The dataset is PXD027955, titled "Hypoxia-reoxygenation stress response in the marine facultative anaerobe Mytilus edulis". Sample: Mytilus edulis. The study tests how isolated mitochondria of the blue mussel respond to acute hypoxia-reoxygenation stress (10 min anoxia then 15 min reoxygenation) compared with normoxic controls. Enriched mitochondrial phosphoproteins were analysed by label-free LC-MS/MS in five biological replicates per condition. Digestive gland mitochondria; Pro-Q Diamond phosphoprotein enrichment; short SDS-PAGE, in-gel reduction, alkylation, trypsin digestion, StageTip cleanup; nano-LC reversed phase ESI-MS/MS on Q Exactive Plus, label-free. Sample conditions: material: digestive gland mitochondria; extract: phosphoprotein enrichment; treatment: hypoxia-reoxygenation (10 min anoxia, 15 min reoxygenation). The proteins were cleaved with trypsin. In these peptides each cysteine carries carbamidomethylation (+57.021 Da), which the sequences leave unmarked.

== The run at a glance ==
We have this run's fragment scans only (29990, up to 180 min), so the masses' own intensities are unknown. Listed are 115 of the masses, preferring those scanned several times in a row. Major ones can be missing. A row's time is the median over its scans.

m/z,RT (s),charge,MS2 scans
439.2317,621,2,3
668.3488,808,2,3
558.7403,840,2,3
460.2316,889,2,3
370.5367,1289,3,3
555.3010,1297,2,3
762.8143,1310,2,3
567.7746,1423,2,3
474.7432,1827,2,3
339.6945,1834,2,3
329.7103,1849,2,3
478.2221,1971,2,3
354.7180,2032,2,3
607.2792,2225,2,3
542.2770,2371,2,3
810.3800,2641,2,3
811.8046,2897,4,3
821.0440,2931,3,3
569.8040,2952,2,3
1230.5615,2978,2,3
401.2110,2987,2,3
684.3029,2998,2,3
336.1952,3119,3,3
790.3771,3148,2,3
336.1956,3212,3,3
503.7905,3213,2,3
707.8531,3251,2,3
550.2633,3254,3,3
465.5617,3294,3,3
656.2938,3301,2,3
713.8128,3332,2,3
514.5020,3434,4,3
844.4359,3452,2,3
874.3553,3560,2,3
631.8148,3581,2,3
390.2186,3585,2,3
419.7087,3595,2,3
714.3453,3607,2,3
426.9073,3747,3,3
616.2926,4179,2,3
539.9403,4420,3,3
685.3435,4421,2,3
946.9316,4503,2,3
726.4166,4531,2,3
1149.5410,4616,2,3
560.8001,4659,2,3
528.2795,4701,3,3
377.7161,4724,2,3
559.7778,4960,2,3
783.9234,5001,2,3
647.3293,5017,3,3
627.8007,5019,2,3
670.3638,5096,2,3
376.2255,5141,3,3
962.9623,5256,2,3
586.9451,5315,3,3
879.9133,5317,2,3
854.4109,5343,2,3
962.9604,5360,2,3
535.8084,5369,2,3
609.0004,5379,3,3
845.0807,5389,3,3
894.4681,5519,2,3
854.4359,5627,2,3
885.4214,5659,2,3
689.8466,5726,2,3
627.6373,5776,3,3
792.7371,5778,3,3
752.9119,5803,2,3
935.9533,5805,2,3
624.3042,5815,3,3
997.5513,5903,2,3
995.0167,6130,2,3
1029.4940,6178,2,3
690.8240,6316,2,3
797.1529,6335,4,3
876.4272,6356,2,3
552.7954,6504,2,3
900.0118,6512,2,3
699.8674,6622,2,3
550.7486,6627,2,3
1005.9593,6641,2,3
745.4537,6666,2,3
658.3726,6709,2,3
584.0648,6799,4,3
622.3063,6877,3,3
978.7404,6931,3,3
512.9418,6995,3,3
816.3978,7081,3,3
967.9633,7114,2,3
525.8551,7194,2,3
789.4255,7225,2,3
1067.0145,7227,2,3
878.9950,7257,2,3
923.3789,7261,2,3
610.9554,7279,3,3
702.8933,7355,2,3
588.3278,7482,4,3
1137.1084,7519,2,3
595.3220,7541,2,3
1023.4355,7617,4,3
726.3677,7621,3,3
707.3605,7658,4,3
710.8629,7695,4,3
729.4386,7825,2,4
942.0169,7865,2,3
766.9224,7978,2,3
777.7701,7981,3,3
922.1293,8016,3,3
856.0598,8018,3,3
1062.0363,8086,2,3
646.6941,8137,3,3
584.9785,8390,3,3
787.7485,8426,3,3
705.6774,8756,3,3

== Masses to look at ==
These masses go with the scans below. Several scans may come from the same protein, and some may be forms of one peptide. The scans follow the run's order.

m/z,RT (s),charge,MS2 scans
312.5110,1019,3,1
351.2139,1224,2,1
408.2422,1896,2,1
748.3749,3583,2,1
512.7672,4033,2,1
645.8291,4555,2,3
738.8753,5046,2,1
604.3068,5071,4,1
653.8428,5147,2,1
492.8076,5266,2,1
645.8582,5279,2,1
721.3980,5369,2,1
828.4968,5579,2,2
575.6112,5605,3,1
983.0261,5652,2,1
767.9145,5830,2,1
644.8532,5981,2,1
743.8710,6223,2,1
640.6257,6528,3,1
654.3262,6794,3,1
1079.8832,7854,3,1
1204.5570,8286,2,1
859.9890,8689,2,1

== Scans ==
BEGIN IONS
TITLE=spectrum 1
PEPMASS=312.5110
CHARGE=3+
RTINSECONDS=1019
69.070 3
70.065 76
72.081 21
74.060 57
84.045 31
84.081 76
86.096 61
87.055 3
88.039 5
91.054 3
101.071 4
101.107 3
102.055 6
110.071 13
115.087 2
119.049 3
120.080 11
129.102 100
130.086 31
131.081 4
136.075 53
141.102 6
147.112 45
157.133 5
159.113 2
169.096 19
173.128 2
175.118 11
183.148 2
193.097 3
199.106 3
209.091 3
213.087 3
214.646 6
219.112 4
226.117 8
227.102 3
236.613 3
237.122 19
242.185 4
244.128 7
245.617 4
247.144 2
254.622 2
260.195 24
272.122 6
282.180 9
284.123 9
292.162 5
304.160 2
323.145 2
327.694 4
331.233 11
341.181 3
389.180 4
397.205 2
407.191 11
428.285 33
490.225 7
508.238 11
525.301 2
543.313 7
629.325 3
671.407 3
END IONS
Annotation: 70.065 imm P; 74.060 y1^2+; 84.081 imm K-NH3; 86.096 imm L/I; 88.039 imm D; 101.107 imm K; 129.102 y1-H2O; 130.086 y1-NH3; 136.075 imm Y; 141.102 PA-CO internal; 147.112 y1; 169.096 PA internal; 213.087 DP internal; 214.646 y4^2+; 237.122 a2; 242.185 y2-H2O; 244.128 KD internal; 245.617 b4-H2O^2+; 254.622 b4^2+; 260.195 y2; 282.180 PAL internal; 284.123 DPA internal; 292.162 YK internal; 327.694 y6-NH3^2+; 331.233 y3; 341.181 KDP internal; 397.205 DPAL internal; 407.191 YKD internal; 428.285 y4; 490.225 b4-H2O; 508.238 b4; 525.301 y5-H2O; 543.313 y5; 671.407 y6
Peptide: TYKDPALK
How sure: near certain
Other contenders: none
From: Synembryn-A (MEDL_45768, A0A8S3TNJ0)

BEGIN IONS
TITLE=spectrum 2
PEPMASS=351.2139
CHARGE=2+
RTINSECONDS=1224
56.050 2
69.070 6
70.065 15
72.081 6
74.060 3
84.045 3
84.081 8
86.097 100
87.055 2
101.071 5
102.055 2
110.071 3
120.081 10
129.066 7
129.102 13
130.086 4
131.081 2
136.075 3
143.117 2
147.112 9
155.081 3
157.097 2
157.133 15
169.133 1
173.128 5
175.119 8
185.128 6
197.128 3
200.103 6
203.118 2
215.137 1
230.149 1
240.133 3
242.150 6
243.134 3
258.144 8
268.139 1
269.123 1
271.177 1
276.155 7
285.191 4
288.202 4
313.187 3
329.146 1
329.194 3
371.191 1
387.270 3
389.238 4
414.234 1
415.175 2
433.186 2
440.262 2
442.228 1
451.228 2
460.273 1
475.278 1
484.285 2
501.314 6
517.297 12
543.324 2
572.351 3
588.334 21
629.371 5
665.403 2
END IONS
Annotation: 84.045 imm E-H2O; 84.081 imm K-NH3; 86.097 imm L/I; 101.071 AG-CO internal; 102.055 imm E; 129.066 AG internal; 129.102 y1-H2O; 130.086 y1-NH3; 147.112 y1; 157.133 a2; 185.128 b2; 200.103 AGA internal; 215.137 LE-CO internal; 242.150 b3; 243.134 LE internal; 258.144 y2-H2O; 276.155 y2; 285.191 a4; 313.187 b4; 371.191 GALE internal; 389.238 y3; 460.273 y4; 517.297 y5; 588.334 y6
Peptide: IAGALEK
How sure: very likely
Other contenders: none
From: VPS24 (MEDL_47859, A0A8S3TP05)

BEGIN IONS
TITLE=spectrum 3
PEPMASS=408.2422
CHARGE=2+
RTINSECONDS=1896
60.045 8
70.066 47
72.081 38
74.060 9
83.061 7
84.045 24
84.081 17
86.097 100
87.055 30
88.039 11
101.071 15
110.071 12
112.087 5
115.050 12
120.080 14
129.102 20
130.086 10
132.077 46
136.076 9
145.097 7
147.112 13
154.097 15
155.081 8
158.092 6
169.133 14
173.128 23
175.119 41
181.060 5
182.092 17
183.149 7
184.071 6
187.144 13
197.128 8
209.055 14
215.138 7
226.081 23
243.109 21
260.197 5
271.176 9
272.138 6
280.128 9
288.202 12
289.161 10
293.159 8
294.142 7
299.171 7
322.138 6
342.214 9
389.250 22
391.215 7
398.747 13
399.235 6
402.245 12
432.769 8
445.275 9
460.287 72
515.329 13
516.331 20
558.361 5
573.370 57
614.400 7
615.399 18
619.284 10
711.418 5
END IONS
Annotation: 74.060 imm T; 84.045 imm Q-NH3; 86.097 imm L/I; 87.055 a1; 101.071 imm Q; 112.087 imm R-NH3; 158.092 y1-NH3; 175.119 y1; 226.081 b2-NH3; 243.109 b2; 271.176 y2-NH3; 288.202 y2; 342.214 y6-H2O^2+; 389.250 y3; 399.235 prec-H2O^2+; 460.287 y4; 573.370 y5
Peptide: NQLATLR
How sure: near certain
Other contenders: none
From: VPS24 (MEDL_47859, A0A8S3TP05)

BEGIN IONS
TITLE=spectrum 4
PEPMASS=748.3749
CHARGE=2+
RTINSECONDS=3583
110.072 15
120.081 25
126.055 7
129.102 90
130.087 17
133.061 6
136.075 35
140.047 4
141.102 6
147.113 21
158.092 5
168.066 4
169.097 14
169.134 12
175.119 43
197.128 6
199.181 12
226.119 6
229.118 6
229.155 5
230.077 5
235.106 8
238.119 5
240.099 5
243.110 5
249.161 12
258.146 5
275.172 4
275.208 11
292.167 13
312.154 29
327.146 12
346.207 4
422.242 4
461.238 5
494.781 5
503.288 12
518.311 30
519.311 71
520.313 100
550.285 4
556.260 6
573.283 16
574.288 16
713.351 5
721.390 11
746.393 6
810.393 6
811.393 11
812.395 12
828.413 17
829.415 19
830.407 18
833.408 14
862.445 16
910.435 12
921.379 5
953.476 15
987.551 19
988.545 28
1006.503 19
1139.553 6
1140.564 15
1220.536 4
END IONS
Annotation: none made
Peptide: none found

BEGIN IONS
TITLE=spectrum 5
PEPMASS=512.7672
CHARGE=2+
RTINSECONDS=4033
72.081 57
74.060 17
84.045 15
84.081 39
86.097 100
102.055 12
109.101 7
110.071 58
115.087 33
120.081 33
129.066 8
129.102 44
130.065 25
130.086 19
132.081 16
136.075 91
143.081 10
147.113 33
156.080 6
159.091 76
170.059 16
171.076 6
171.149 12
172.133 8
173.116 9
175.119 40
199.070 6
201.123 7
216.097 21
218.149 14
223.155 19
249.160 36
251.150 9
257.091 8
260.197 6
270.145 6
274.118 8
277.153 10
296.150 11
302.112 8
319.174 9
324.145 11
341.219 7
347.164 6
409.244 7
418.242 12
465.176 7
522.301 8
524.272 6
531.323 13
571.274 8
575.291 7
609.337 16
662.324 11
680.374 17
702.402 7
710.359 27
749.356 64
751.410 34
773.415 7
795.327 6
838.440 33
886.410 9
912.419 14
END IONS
Annotation: 72.081 imm V; 74.060 a1; 84.081 imm K-NH3; 86.097 imm L/I; 120.081 imm F; 129.102 y1-H2O; 130.086 y1-NH3; 147.113 y1; 199.070 b2-NH3; 216.097 b2; 260.197 y2
Peptide: TNVSTDFLK
How sure: very likely
Other contenders: none
From: MYO1 (MEDL_23864, A0A8S3RKM6)
Likely interfering peptide: WSAASAYLR [z=2] - 175.119 y1; 274.118 b2; 522.301 y4; 609.337 y5; 680.374 y6; 751.410 y7; 838.440 y8

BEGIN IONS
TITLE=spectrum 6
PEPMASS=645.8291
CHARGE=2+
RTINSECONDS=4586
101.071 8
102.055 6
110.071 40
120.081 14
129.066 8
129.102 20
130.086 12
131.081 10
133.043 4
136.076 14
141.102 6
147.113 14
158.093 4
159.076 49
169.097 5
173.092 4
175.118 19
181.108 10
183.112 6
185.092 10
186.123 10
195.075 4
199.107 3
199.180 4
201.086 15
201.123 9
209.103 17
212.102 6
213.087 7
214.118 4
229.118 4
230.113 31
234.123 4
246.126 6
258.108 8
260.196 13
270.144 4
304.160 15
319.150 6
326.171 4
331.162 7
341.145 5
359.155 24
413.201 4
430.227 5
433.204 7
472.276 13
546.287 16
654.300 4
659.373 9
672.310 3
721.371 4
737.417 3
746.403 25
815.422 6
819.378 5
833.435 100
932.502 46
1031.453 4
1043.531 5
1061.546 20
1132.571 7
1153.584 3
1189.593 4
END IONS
Annotation: 101.071 imm Q; 110.071 imm H; 120.081 imm F; 129.102 y1-H2O; 130.086 y1-NH3; 147.113 y1; 181.108 a2; 209.103 b2; 260.196 y2; 319.150 b3-H2O; 326.171 PDL internal; 472.276 y4; 654.300 b6-H2O; 672.310 b6; 819.378 b7; 1031.453 b9; 1153.584 y10
Peptide: HAQTFSFPDLK
How sure: near certain
Other contenders: none
From: Synembryn-A (MEDL_45768, A0A8S3TNJ0)

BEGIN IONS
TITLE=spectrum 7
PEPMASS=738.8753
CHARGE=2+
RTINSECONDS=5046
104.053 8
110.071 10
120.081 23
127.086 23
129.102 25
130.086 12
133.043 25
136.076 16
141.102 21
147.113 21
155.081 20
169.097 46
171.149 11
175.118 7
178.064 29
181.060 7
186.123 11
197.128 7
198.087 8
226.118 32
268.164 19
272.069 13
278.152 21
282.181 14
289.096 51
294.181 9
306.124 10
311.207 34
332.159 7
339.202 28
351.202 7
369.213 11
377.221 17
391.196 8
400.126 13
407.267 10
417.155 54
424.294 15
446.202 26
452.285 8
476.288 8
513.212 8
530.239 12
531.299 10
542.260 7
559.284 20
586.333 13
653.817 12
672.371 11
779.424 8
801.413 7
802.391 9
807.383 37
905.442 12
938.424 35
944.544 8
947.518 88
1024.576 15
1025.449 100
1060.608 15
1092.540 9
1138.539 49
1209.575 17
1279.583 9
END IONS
Annotation: 104.053 imm M; 129.102 y1-H2O; 130.086 y1-NH3; 133.043 imm C(cam); 147.113 y1; 226.118 GPA internal; 268.164 b3; 278.152 y2; 282.181 PAL internal; 311.207 a4; 339.202 b4; 369.213 PALS internal; 377.221 y3; 424.294 a5; 452.285 b5; 476.288 y4; 653.817 y12^2+; 807.383 y7; 938.424 y8; 1025.449 y9; 1138.539 y10; 1209.575 y11
Peptide: LGPALSMGNCVVMK
How sure: near certain
Other contenders: none
From: aldehyde dehydrogenase (NAD(+)) (MEDL_37064, A0A8S3T4E0)

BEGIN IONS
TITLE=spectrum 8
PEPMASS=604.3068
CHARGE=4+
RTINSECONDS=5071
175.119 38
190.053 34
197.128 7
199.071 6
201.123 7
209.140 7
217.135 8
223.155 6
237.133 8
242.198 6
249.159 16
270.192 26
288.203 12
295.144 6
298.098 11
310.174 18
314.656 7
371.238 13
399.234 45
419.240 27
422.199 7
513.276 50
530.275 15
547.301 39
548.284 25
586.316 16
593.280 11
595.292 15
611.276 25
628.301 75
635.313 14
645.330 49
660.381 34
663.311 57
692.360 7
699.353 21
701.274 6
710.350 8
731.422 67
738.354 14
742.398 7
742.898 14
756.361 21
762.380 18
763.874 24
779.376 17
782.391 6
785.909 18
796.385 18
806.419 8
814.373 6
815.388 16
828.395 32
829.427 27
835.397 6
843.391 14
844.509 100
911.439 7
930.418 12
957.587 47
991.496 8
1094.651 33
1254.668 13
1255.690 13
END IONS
Annotation: 175.119 y1; 242.198 a2; 270.192 b2; 288.203 y2; 298.098 CH internal; 314.656 b5^2+; 371.238 a3; 399.234 b3; 419.240 y3; 422.199 b7^2+; 513.276 b4; 530.275 y4-NH3; 547.301 y4; 611.276 b5-NH3; 628.301 b5; 660.381 y5; 731.422 y6; 738.354 b6-H2O; 742.398 y12^2+; 742.898 y12^2+ iso1; 756.361 b6; 785.909 y13^2+; 829.427 y14^2+; 843.391 b7; 844.509 y7; 930.418 b8; 957.587 y8; 1094.651 y9; 1254.668 y10
Peptide: RLENDQSSTQCHILALQMLR at M+1
How sure: near certain
Other contenders: none
From: Synembryn-A (MEDL_45768, A0A8S3TNJ0)

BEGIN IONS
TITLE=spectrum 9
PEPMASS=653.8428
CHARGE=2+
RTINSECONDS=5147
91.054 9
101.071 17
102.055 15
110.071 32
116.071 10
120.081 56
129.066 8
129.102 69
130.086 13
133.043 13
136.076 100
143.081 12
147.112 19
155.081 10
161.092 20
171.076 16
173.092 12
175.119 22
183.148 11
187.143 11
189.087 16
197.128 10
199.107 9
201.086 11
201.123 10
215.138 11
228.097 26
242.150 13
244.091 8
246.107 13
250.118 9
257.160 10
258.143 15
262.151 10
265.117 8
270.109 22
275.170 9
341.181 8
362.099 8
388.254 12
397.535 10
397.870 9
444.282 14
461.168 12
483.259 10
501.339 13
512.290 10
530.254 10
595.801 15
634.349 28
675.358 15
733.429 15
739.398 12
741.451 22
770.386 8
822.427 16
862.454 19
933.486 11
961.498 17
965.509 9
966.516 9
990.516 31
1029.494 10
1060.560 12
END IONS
Annotation: 101.071 imm Q; 129.102 y1-H2O; 130.086 y1-NH3; 147.112 y1; 161.092 a2; 171.076 b2-H2O; 189.087 b2; 228.097 b3-H2O; 246.107 b3; 257.160 y2-H2O; 258.143 y2-NH3; 275.170 y2; 388.254 y3; 501.339 y4; 961.498 y8; 1060.560 y9
Peptide: TSGVDDMVLLQK at M+1
How sure: near certain
Other contenders: none
From: MYO1 (MEDL_23864, A0A8S3RKM6)

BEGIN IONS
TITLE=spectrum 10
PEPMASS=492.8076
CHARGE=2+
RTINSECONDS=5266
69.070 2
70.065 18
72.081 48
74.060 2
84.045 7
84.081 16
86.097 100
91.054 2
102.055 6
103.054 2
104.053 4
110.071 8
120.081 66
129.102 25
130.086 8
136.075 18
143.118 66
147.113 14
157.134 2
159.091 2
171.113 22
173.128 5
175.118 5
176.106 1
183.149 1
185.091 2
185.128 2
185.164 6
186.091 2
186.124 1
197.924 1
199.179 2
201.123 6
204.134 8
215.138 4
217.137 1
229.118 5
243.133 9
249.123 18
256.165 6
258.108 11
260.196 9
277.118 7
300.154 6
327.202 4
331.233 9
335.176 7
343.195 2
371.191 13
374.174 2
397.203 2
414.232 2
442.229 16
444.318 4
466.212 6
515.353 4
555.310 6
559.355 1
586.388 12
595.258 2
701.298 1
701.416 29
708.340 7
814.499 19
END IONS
Annotation: 72.081 imm V; 84.081 imm K-NH3; 86.097 imm L/I; 129.102 y1-H2O; 130.086 y1-NH3; 143.118 a2; 147.113 y1; 157.134 AL-CO internal; 171.113 b2; 185.128 AL internal; 201.123 ID-CO internal; 229.118 ID internal; 256.165 AAL internal; 258.108 DAA internal; 260.196 y2; 300.154 IDA internal; 327.202 AALA internal; 331.233 y3; 371.191 IDAA internal; 444.318 y4; 515.353 y5; 586.388 y6; 701.416 y7; 814.499 y8
Peptide: AVIDAALALK
How sure: near certain
Other contenders: none
From: Alpha-1,3/1,6-mannosyltransferase ALG2 (MEDL_6195, A0A8S3Q3J8)

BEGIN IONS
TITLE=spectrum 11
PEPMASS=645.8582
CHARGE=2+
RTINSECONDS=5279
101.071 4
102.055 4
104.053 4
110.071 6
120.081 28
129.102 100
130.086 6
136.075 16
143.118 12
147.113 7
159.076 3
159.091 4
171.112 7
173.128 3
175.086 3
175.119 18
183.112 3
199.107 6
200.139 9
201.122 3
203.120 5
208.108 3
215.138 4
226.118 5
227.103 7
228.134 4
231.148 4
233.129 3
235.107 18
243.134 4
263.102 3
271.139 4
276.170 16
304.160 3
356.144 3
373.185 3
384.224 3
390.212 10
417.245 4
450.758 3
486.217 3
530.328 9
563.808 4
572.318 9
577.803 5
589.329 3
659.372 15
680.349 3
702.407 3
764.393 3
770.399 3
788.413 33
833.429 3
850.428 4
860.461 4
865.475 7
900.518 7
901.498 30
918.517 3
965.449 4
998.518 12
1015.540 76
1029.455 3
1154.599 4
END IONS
Annotation: 102.055 imm E; 120.081 imm F; 175.119 y1; 200.139 NI-CO internal; 215.138 IE-CO internal; 228.134 NI internal; 243.134 IE internal; 276.170 b2; 304.160 y2; 373.185 b3-NH3; 390.212 b3; 417.245 y3; 486.217 NIEE internal; 530.328 y4; 563.808 y9-NH3^2+; 572.318 y9^2+; 659.372 y5; 770.399 y6-H2O; 788.413 y6; 901.498 y7; 998.518 y8-NH3; 1015.540 y8
Peptide: FKNIEELIER
How sure: near certain
Other contenders: none
From: aldehyde dehydrogenase (NAD(+)) (MEDL_37064, A0A8S3T4E0)

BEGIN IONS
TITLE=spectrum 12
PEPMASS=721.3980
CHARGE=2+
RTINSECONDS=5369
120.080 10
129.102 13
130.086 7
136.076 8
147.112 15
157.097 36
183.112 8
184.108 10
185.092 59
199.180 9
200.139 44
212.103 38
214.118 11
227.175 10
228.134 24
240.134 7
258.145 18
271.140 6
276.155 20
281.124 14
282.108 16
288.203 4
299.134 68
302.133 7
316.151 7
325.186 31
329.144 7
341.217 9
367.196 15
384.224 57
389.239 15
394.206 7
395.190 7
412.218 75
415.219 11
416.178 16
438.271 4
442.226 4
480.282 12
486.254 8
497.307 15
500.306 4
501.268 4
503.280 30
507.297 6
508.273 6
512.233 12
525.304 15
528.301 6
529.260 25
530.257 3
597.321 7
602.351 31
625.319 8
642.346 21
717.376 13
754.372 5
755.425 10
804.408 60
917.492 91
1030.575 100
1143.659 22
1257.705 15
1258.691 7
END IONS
Annotation: 129.102 y1-H2O; 130.086 y1-NH3; 147.112 y1; 157.097 a2; 184.108 PN-CO internal; 185.092 b2; 199.180 II-CO internal; 200.139 NI-CO internal; 212.103 PN internal; 214.118 VN internal; 227.175 II internal; 228.134 NI internal; 258.145 y2-H2O; 271.140 a3; 276.155 y2; 281.124 b3-H2O; 282.108 b3-NH3; 299.134 b3; 302.133 SDV internal; 316.151 LSD internal; 325.186 PNI internal; 329.144 DVN internal; 341.217 NII internal; 384.224 a4; 389.239 y3; 394.206 b4-H2O; 395.190 b4-NH3; 412.218 b4; 415.219 LSDV internal; 416.178 SDVN internal; 438.271 PNII internal; 442.226 DVNI internal; 486.254 y4-NH3; 497.307 a5; 503.280 y4; 508.273 b5-NH3; 525.304 b5; 602.351 y5; 717.376 y6; 804.408 y7; 917.492 y8; 1030.575 y9; 1143.659 y10; 1257.705 y11
Peptide: SPNIILSDVNIEK
How sure: near certain
Other contenders: none
From: aldehyde dehydrogenase (NAD(+)) (MEDL_37064, A0A8S3T4E0)

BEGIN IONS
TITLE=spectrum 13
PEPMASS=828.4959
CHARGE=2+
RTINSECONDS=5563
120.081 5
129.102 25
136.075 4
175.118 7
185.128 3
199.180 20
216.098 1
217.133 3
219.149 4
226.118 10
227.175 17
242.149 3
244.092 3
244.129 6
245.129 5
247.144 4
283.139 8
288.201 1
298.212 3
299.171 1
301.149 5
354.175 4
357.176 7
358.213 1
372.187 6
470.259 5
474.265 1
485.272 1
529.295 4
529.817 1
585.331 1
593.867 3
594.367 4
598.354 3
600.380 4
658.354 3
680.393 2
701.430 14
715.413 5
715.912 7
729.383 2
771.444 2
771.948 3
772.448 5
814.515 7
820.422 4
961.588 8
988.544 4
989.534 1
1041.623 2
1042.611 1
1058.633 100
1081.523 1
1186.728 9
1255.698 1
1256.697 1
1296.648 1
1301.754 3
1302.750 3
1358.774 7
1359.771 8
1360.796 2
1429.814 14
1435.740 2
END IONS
Annotation: 129.102 y1-H2O; 185.128 b2; 298.212 b3; 301.149 GDK internal; 470.259 b5; 529.817 y9^2+; 593.867 y10^2+; 594.367 y10^2+ iso1; 598.354 b6; 1041.623 y9-NH3; 1058.633 y9; 1186.728 y10; 1301.754 y11; 1302.750 y11 iso1; 1358.774 y12; 1359.771 y12 iso1
Peptide: ALLGDKKIVIESEIK
How sure: likely
Other contenders: none
From: ARL13B (MEDL_30658, A0A8S3SJ65), if the peptide is right

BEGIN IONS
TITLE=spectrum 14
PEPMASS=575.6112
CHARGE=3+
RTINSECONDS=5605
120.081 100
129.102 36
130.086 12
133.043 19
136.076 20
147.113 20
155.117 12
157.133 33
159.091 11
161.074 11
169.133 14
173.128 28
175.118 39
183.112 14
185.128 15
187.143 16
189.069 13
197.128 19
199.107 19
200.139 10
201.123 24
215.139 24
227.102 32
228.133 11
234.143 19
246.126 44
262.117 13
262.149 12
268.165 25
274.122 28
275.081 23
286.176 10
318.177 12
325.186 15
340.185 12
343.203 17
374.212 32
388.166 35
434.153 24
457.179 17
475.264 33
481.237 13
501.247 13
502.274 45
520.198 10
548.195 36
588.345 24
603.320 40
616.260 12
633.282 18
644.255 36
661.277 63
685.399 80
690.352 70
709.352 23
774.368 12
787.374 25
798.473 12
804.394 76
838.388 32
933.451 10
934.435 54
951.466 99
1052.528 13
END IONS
Annotation: 120.081 imm F; 133.043 a1; 175.118 y1; 200.139 NL-CO internal; 228.133 NL internal; 246.126 a2; 262.117 FN internal; 274.122 b2; 275.081 CN internal; 374.212 y3; 388.166 LCN internal; 434.153 b3; 501.247 LCNL internal; 502.274 y4; 520.198 a4; 548.195 b4; 603.320 y5; 633.282 a5; 644.255 b5-NH3; 661.277 b5; 690.352 y6; 774.368 b6; 787.374 y7-NH3; 804.394 y7; 933.451 y8-H2O; 934.435 y8-NH3; 951.466 y8
Peptide: CLCNLIFNSTQAQR
How sure: near certain
Other contenders: none
From: Synembryn-A (MEDL_45768, A0A8S3TNJ0)

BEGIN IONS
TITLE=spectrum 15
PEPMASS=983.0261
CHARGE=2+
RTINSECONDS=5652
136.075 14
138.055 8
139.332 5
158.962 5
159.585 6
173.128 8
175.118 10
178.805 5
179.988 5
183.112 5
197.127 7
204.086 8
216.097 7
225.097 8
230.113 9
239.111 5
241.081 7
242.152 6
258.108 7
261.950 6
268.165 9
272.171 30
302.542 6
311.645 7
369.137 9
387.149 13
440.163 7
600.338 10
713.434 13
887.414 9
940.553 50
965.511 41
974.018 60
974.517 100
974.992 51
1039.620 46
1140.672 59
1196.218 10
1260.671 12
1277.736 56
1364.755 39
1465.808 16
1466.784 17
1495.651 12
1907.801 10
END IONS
Annotation: 175.118 y1; 216.097 TN internal; 225.097 SH internal; 230.113 a2; 239.111 HT internal; 241.081 b2-NH3; 258.108 b2; 272.171 y2; 369.137 b3-H2O; 387.149 b3; 600.338 y5; 713.434 y6; 940.553 y8; 974.018 prec-H2O^2+; 974.517 prec-NH3^2+; 1039.620 y9; 1140.672 y10; 1277.736 y11; 1364.755 y12; 1465.808 y13
Peptide: QEELTSHTVNLLTNIPR
How sure: near certain
Other contenders: none
From: Synembryn-A (MEDL_45768, A0A8S3TNJ0)

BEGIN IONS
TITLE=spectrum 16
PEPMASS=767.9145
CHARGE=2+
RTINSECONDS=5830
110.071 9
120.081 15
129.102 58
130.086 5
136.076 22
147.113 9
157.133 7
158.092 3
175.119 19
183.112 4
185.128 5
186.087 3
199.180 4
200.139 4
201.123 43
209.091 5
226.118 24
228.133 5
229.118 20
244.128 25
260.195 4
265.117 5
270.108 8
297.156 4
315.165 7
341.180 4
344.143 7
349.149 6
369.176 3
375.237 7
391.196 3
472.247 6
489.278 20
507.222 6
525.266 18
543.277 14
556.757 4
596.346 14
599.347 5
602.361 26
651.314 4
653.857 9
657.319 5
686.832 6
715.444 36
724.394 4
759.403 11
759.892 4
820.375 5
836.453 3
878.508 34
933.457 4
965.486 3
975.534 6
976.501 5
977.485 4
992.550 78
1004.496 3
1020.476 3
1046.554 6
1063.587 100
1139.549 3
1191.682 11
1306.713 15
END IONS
Annotation: 136.076 imm Y; 158.092 y1-NH3; 175.119 y1; 186.087 AN internal; 200.139 KA internal; 201.123 a2; 228.133 IN internal; 229.118 b2; 244.128 DK internal; 315.165 DKA internal; 344.143 b3; 349.149 ANY internal; 375.237 y3; 391.196 NYL internal; 489.278 y4; 525.266 b5-H2O; 543.277 b5; 596.346 y10^2+; 602.361 y5; 653.857 y11^2+; 657.319 b6; 715.444 y6; 759.403 prec-NH3^2+; 820.375 b7; 878.508 y7; 933.457 b8; 975.534 y8-NH3; 992.550 y8; 1046.554 b9; 1063.587 y9; 1191.682 y10; 1306.713 y11
Peptide: DLDKANYLINSLR
How sure: near certain
Other contenders: none
From: aldehyde dehydrogenase (NAD(+)) (MEDL_37064, A0A8S3T4E0)

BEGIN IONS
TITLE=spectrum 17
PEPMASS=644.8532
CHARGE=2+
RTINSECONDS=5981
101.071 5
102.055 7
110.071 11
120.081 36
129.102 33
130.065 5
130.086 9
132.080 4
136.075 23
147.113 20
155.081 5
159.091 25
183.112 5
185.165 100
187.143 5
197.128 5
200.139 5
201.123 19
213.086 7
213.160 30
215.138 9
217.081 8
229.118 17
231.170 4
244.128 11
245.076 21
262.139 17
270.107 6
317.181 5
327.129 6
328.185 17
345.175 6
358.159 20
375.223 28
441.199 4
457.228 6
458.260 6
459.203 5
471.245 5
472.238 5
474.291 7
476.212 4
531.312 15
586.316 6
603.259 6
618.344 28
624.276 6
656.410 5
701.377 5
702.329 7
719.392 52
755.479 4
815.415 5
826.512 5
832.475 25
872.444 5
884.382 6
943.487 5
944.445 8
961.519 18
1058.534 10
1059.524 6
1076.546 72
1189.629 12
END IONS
Annotation: 102.055 imm E; 129.102 y1-H2O; 130.086 y1-NH3; 147.113 y1; 185.165 a2; 187.143 LT-CO internal; 197.128 LT-H2O internal; 201.123 LD-CO internal; 213.160 b2; 215.138 LT internal; 217.081 DE-CO internal; 229.118 LD internal; 244.128 y2-H2O; 245.076 DE internal; 262.139 y2; 328.185 b3; 345.175 TSGV internal; 358.159 LDE internal; 375.223 y3; 457.228 b4; 471.245 LDEL internal; 474.291 y4; 531.312 y5; 586.316 y11-H2O^2+; 618.344 y6; 701.377 y7-H2O; 719.392 y7; 815.415 b8; 832.475 y8; 961.519 y9; 1058.534 y10-H2O; 1059.524 y10-NH3; 1076.546 y10; 1189.629 y11
Peptide: VLDELTSGVLDK
How sure: near certain
Other contenders: none
From: VPS24 (MEDL_47859, A0A8S3TP05)

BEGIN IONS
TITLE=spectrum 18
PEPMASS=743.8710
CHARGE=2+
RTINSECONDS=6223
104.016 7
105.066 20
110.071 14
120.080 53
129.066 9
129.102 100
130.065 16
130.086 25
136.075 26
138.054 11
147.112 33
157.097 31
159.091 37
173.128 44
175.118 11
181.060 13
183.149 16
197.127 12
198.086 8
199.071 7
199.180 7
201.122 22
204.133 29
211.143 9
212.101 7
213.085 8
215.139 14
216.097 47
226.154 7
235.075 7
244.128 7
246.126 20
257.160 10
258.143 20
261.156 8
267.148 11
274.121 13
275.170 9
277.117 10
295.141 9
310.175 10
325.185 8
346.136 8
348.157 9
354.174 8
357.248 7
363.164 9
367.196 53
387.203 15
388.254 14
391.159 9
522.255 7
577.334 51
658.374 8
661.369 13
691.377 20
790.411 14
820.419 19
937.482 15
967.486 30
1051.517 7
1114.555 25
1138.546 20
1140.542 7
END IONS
Annotation: none made
Peptide: no reliable match

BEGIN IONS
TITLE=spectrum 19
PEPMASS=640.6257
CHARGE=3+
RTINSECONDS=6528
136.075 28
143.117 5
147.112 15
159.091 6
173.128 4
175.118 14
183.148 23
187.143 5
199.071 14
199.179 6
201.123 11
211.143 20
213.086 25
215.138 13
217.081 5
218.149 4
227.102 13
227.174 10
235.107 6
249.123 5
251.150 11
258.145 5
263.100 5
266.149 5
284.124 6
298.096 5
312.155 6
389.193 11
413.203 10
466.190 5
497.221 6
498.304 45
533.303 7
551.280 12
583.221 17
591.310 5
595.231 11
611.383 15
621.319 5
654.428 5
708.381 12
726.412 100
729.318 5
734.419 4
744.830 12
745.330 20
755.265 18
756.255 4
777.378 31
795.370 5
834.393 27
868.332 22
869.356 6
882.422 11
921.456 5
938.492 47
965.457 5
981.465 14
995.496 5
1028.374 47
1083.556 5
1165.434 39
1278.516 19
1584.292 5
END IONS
Annotation: 175.118 y1; 199.071 b2-H2O; 217.081 b2; 312.155 b3-H2O; 413.203 b4-H2O; 466.190 y3; 583.221 y8^2+; 595.231 y4; 621.319 PILHC internal; 744.830 y11^2+; 745.330 y11^2+ iso1; 755.265 y5; 1028.374 y7; 1165.434 y8; 1278.516 y9
Peptide: ESLTPILHCLCEMCR at M+1
How sure: near certain
Other contenders: none
From: Synembryn-A (MEDL_45768, A0A8S3TNJ0)

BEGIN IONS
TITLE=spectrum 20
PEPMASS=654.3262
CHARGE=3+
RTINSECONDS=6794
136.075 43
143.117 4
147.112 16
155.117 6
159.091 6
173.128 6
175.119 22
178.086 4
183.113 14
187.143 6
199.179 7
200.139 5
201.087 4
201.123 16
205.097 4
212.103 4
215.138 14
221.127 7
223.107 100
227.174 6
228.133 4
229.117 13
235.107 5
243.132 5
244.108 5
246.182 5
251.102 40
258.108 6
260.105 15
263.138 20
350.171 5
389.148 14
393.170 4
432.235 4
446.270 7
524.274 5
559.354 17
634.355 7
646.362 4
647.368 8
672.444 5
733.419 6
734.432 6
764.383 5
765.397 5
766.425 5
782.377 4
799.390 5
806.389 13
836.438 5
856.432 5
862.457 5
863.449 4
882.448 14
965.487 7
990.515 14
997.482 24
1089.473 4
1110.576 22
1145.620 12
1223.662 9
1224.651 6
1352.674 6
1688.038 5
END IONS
Annotation: 136.075 imm Y; 147.112 y1; 199.179 LL-CO internal; 201.123 LD-CO internal; 215.138 EL-CO internal; 223.107 a2; 227.174 LL internal; 229.117 LD internal; 243.132 EL internal; 246.182 y2; 251.102 b2; 258.108 QE internal; 260.105 MQ internal; 263.138 YV internal; 350.171 b3; 389.148 MQE internal; 524.274 y4; 634.355 y5-H2O; 764.383 y6-NH3; 806.389 y13^2+; 882.448 y7; 997.482 y8; 1110.576 y9; 1223.662 y10; 1352.674 y11
Peptide: SYVMQELLDTEKDYVK
How sure: near certain
Other contenders: none
From: TRIO (MEDL_15684, A0A8S3QWA5)

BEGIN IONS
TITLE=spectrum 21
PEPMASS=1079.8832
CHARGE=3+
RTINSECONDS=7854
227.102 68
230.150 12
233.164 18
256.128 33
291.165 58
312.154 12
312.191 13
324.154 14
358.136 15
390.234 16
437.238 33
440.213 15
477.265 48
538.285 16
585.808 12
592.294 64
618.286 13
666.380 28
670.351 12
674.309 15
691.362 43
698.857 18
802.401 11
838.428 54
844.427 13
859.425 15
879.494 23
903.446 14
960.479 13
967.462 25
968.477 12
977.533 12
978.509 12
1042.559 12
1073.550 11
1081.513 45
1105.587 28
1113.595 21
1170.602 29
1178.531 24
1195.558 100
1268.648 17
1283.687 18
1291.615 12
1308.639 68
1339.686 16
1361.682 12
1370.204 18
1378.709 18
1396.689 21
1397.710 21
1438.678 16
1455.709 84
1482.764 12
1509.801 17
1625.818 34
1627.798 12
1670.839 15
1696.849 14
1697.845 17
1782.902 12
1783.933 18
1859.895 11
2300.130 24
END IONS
Annotation: 227.102 PE internal; 230.150 TK internal; 256.128 b3-H2O; 291.165 y3; 312.154 PDV internal; 312.191 PIT internal; 324.154 PEP internal; 358.136 NNE internal; 390.234 y4; 437.238 PEPI internal; 440.213 PDVQ internal; 477.265 y5; 538.285 PEPIT internal; 592.294 y6; 666.380 PEPITK internal; 674.309 PDVQYA internal; 691.362 y7; 838.428 y8; 967.462 y9; 1081.513 y10; 1178.531 y11-NH3; 1195.558 y11; 1291.615 y12-NH3; 1308.639 y12; 1361.682 b13-NH3; 1378.709 b13; 1438.678 y13-NH3; 1455.709 y13; 1482.764 y27^2+; 1625.818 y15; 1696.849 y16; 1697.845 y16 iso1; 1859.895 y17
Peptide: SSVPEPITKPDVQYAGIFINNEFVDSVSGK
How sure: near certain
Other contenders: none
From: aldehyde dehydrogenase (NAD(+)) (MEDL_37064, A0A8S3T4E0)

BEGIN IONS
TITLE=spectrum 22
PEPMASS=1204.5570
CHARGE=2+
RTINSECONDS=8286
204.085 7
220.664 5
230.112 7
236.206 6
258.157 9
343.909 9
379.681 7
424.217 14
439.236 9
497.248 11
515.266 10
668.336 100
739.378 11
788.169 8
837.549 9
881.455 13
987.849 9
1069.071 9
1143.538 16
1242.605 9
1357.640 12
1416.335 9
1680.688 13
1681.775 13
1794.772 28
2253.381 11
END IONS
Annotation: 230.112 b3; 424.217 y4; 497.248 b5-H2O; 515.266 b5; 668.336 y6; 739.378 y7; 881.455 y9; 1143.538 y11; 1242.605 y12; 1357.640 y13; 1794.772 y16
Peptide: AGTVWVNCYDVFDAAAPFGGYK
How sure: very likely
Other contenders: none
From: aldehyde dehydrogenase (NAD(+)) (MEDL_37064, A0A8S3T4E0)

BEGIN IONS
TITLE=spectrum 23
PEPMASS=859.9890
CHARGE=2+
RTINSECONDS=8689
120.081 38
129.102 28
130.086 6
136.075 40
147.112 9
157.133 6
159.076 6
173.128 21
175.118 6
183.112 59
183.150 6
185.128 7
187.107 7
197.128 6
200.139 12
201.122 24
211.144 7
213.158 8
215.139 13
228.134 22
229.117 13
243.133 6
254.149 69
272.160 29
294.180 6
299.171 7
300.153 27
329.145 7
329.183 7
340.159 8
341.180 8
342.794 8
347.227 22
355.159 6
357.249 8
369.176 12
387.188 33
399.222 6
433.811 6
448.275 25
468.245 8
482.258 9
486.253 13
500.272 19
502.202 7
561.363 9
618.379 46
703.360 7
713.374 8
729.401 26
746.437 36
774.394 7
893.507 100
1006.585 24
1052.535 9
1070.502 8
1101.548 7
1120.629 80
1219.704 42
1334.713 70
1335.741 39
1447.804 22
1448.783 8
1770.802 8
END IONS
Annotation: 120.081 imm F; 129.102 y1-H2O; 130.086 y1-NH3; 147.112 y1; 157.133 AL-CO internal; 159.076 SA internal; 173.128 a2; 183.112 b2-H2O; 185.128 AL internal; 197.128 LT-H2O internal; 200.139 NI-CO internal; 201.122 b2; 215.139 LT internal; 228.134 NI internal; 229.117 LD internal; 254.149 b3-H2O; 272.160 b3; 299.171 QGL internal; 300.153 ALD internal; 329.145 DVN internal; 347.227 y3; 387.188 SALD internal; 399.222 ALDV internal; 448.275 y4; 482.258 b5-H2O; 500.272 b5; 561.363 y5; 618.379 y6; 713.374 b7; 729.401 y7-NH3; 746.437 y7; 893.507 y8; 1006.585 y9; 1120.629 y10; 1219.704 y11; 1334.713 y12; 1447.804 y13
Peptide: ISALDVNIFQGLTSLK
How sure: near certain
Other contenders: none
From: CSMD (MEDL_63608, A0A8S3VEK8)

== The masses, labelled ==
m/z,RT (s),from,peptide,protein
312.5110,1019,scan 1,TYKDPALK,Synembryn-A (A0A8S3TNJ0)
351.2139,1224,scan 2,IAGALEK,VPS24 (A0A8S3TP05)
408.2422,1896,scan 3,NQLATLR,VPS24 (A0A8S3TP05)
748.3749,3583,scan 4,unknown,-
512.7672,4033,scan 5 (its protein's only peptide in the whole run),TNVSTDFLK,MYO1 (A0A8S3RKM6) (rests on one peptide)
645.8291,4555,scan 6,HAQTFSFPDLK,Synembryn-A (A0A8S3TNJ0)
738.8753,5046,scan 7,LGPALSMGNCVVMK,aldehyde dehydrogenase (NAD(+)) (A0A8S3T4E0)
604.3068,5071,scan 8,RLENDQSSTQCHILALQMLR at M+1,Synembryn-A (A0A8S3TNJ0)
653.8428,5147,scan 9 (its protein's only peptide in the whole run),TSGVDDMVLLQK at M+1,MYO1 (A0A8S3RKM6) (rests on one peptide)
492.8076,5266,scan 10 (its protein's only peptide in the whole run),AVIDAALALK,"Alpha-1,3/1,6-mannosyltransferase ALG2 (A0A8S3Q3J8) (rests on one peptide)"
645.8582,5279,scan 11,FKNIEELIER,aldehyde dehydrogenase (NAD(+)) (A0A8S3T4E0)
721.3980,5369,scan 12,SPNIILSDVNIEK,aldehyde dehydrogenase (NAD(+)) (A0A8S3T4E0)
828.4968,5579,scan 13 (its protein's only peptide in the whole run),ALLGDKKIVIESEIK (uncertain),"ARL13B (A0A8S3SJ65), if the peptide is right (rests on one peptide)"
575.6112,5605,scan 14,CLCNLIFNSTQAQR,Synembryn-A (A0A8S3TNJ0)
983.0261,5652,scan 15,QEELTSHTVNLLTNIPR,Synembryn-A (A0A8S3TNJ0)
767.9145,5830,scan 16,DLDKANYLINSLR,aldehyde dehydrogenase (NAD(+)) (A0A8S3T4E0)
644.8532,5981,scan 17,VLDELTSGVLDK,VPS24 (A0A8S3TP05)
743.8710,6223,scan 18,unknown,-
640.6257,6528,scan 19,ESLTPILHCLCEMCR at M+1,Synembryn-A (A0A8S3TNJ0)
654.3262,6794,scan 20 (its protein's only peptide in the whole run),SYVMQELLDTEKDYVK,TRIO (A0A8S3QWA5) (rests on one peptide)
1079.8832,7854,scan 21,SSVPEPITKPDVQYAGIFINNEFVDSVSGK,aldehyde dehydrogenase (NAD(+)) (A0A8S3T4E0)
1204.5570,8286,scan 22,AGTVWVNCYDVFDAAAPFGGYK,aldehyde dehydrogenase (NAD(+)) (A0A8S3T4E0)
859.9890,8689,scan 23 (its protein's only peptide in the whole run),ISALDVNIFQGLTSLK,CSMD (A0A8S3VEK8) (rests on one peptide)

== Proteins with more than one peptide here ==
- Scans 1, 6, 8, 14, 15 and 19: 6 peptides of Synembryn-A (MEDL_45768, A0A8S3TNJ0). These scans cover residues 30-40, 54-73, 129-142, 159-166, 275-291 and 344-358 of its 549 residues.
- Scans 2, 3 and 17: 3 peptides of VPS24 (MEDL_47859, A0A8S3TP05). These scans cover residues 93-106 and 167-178 of its 218 residues.
- Scans 5 and 9: 2 peptides of MYO1 (MEDL_23864, A0A8S3RKM6). These scans cover residues 12-23 and 935-943 of its 1043 residues.
- Scans 7, 11, 12, 16, 21 and 22: 6 peptides of aldehyde dehydrogenase (NAD(+)) (MEDL_37064, A0A8S3T4E0). These scans cover residues 26-55, 199-212, 293-305, 430-439 and 455-489 of its 520 residues.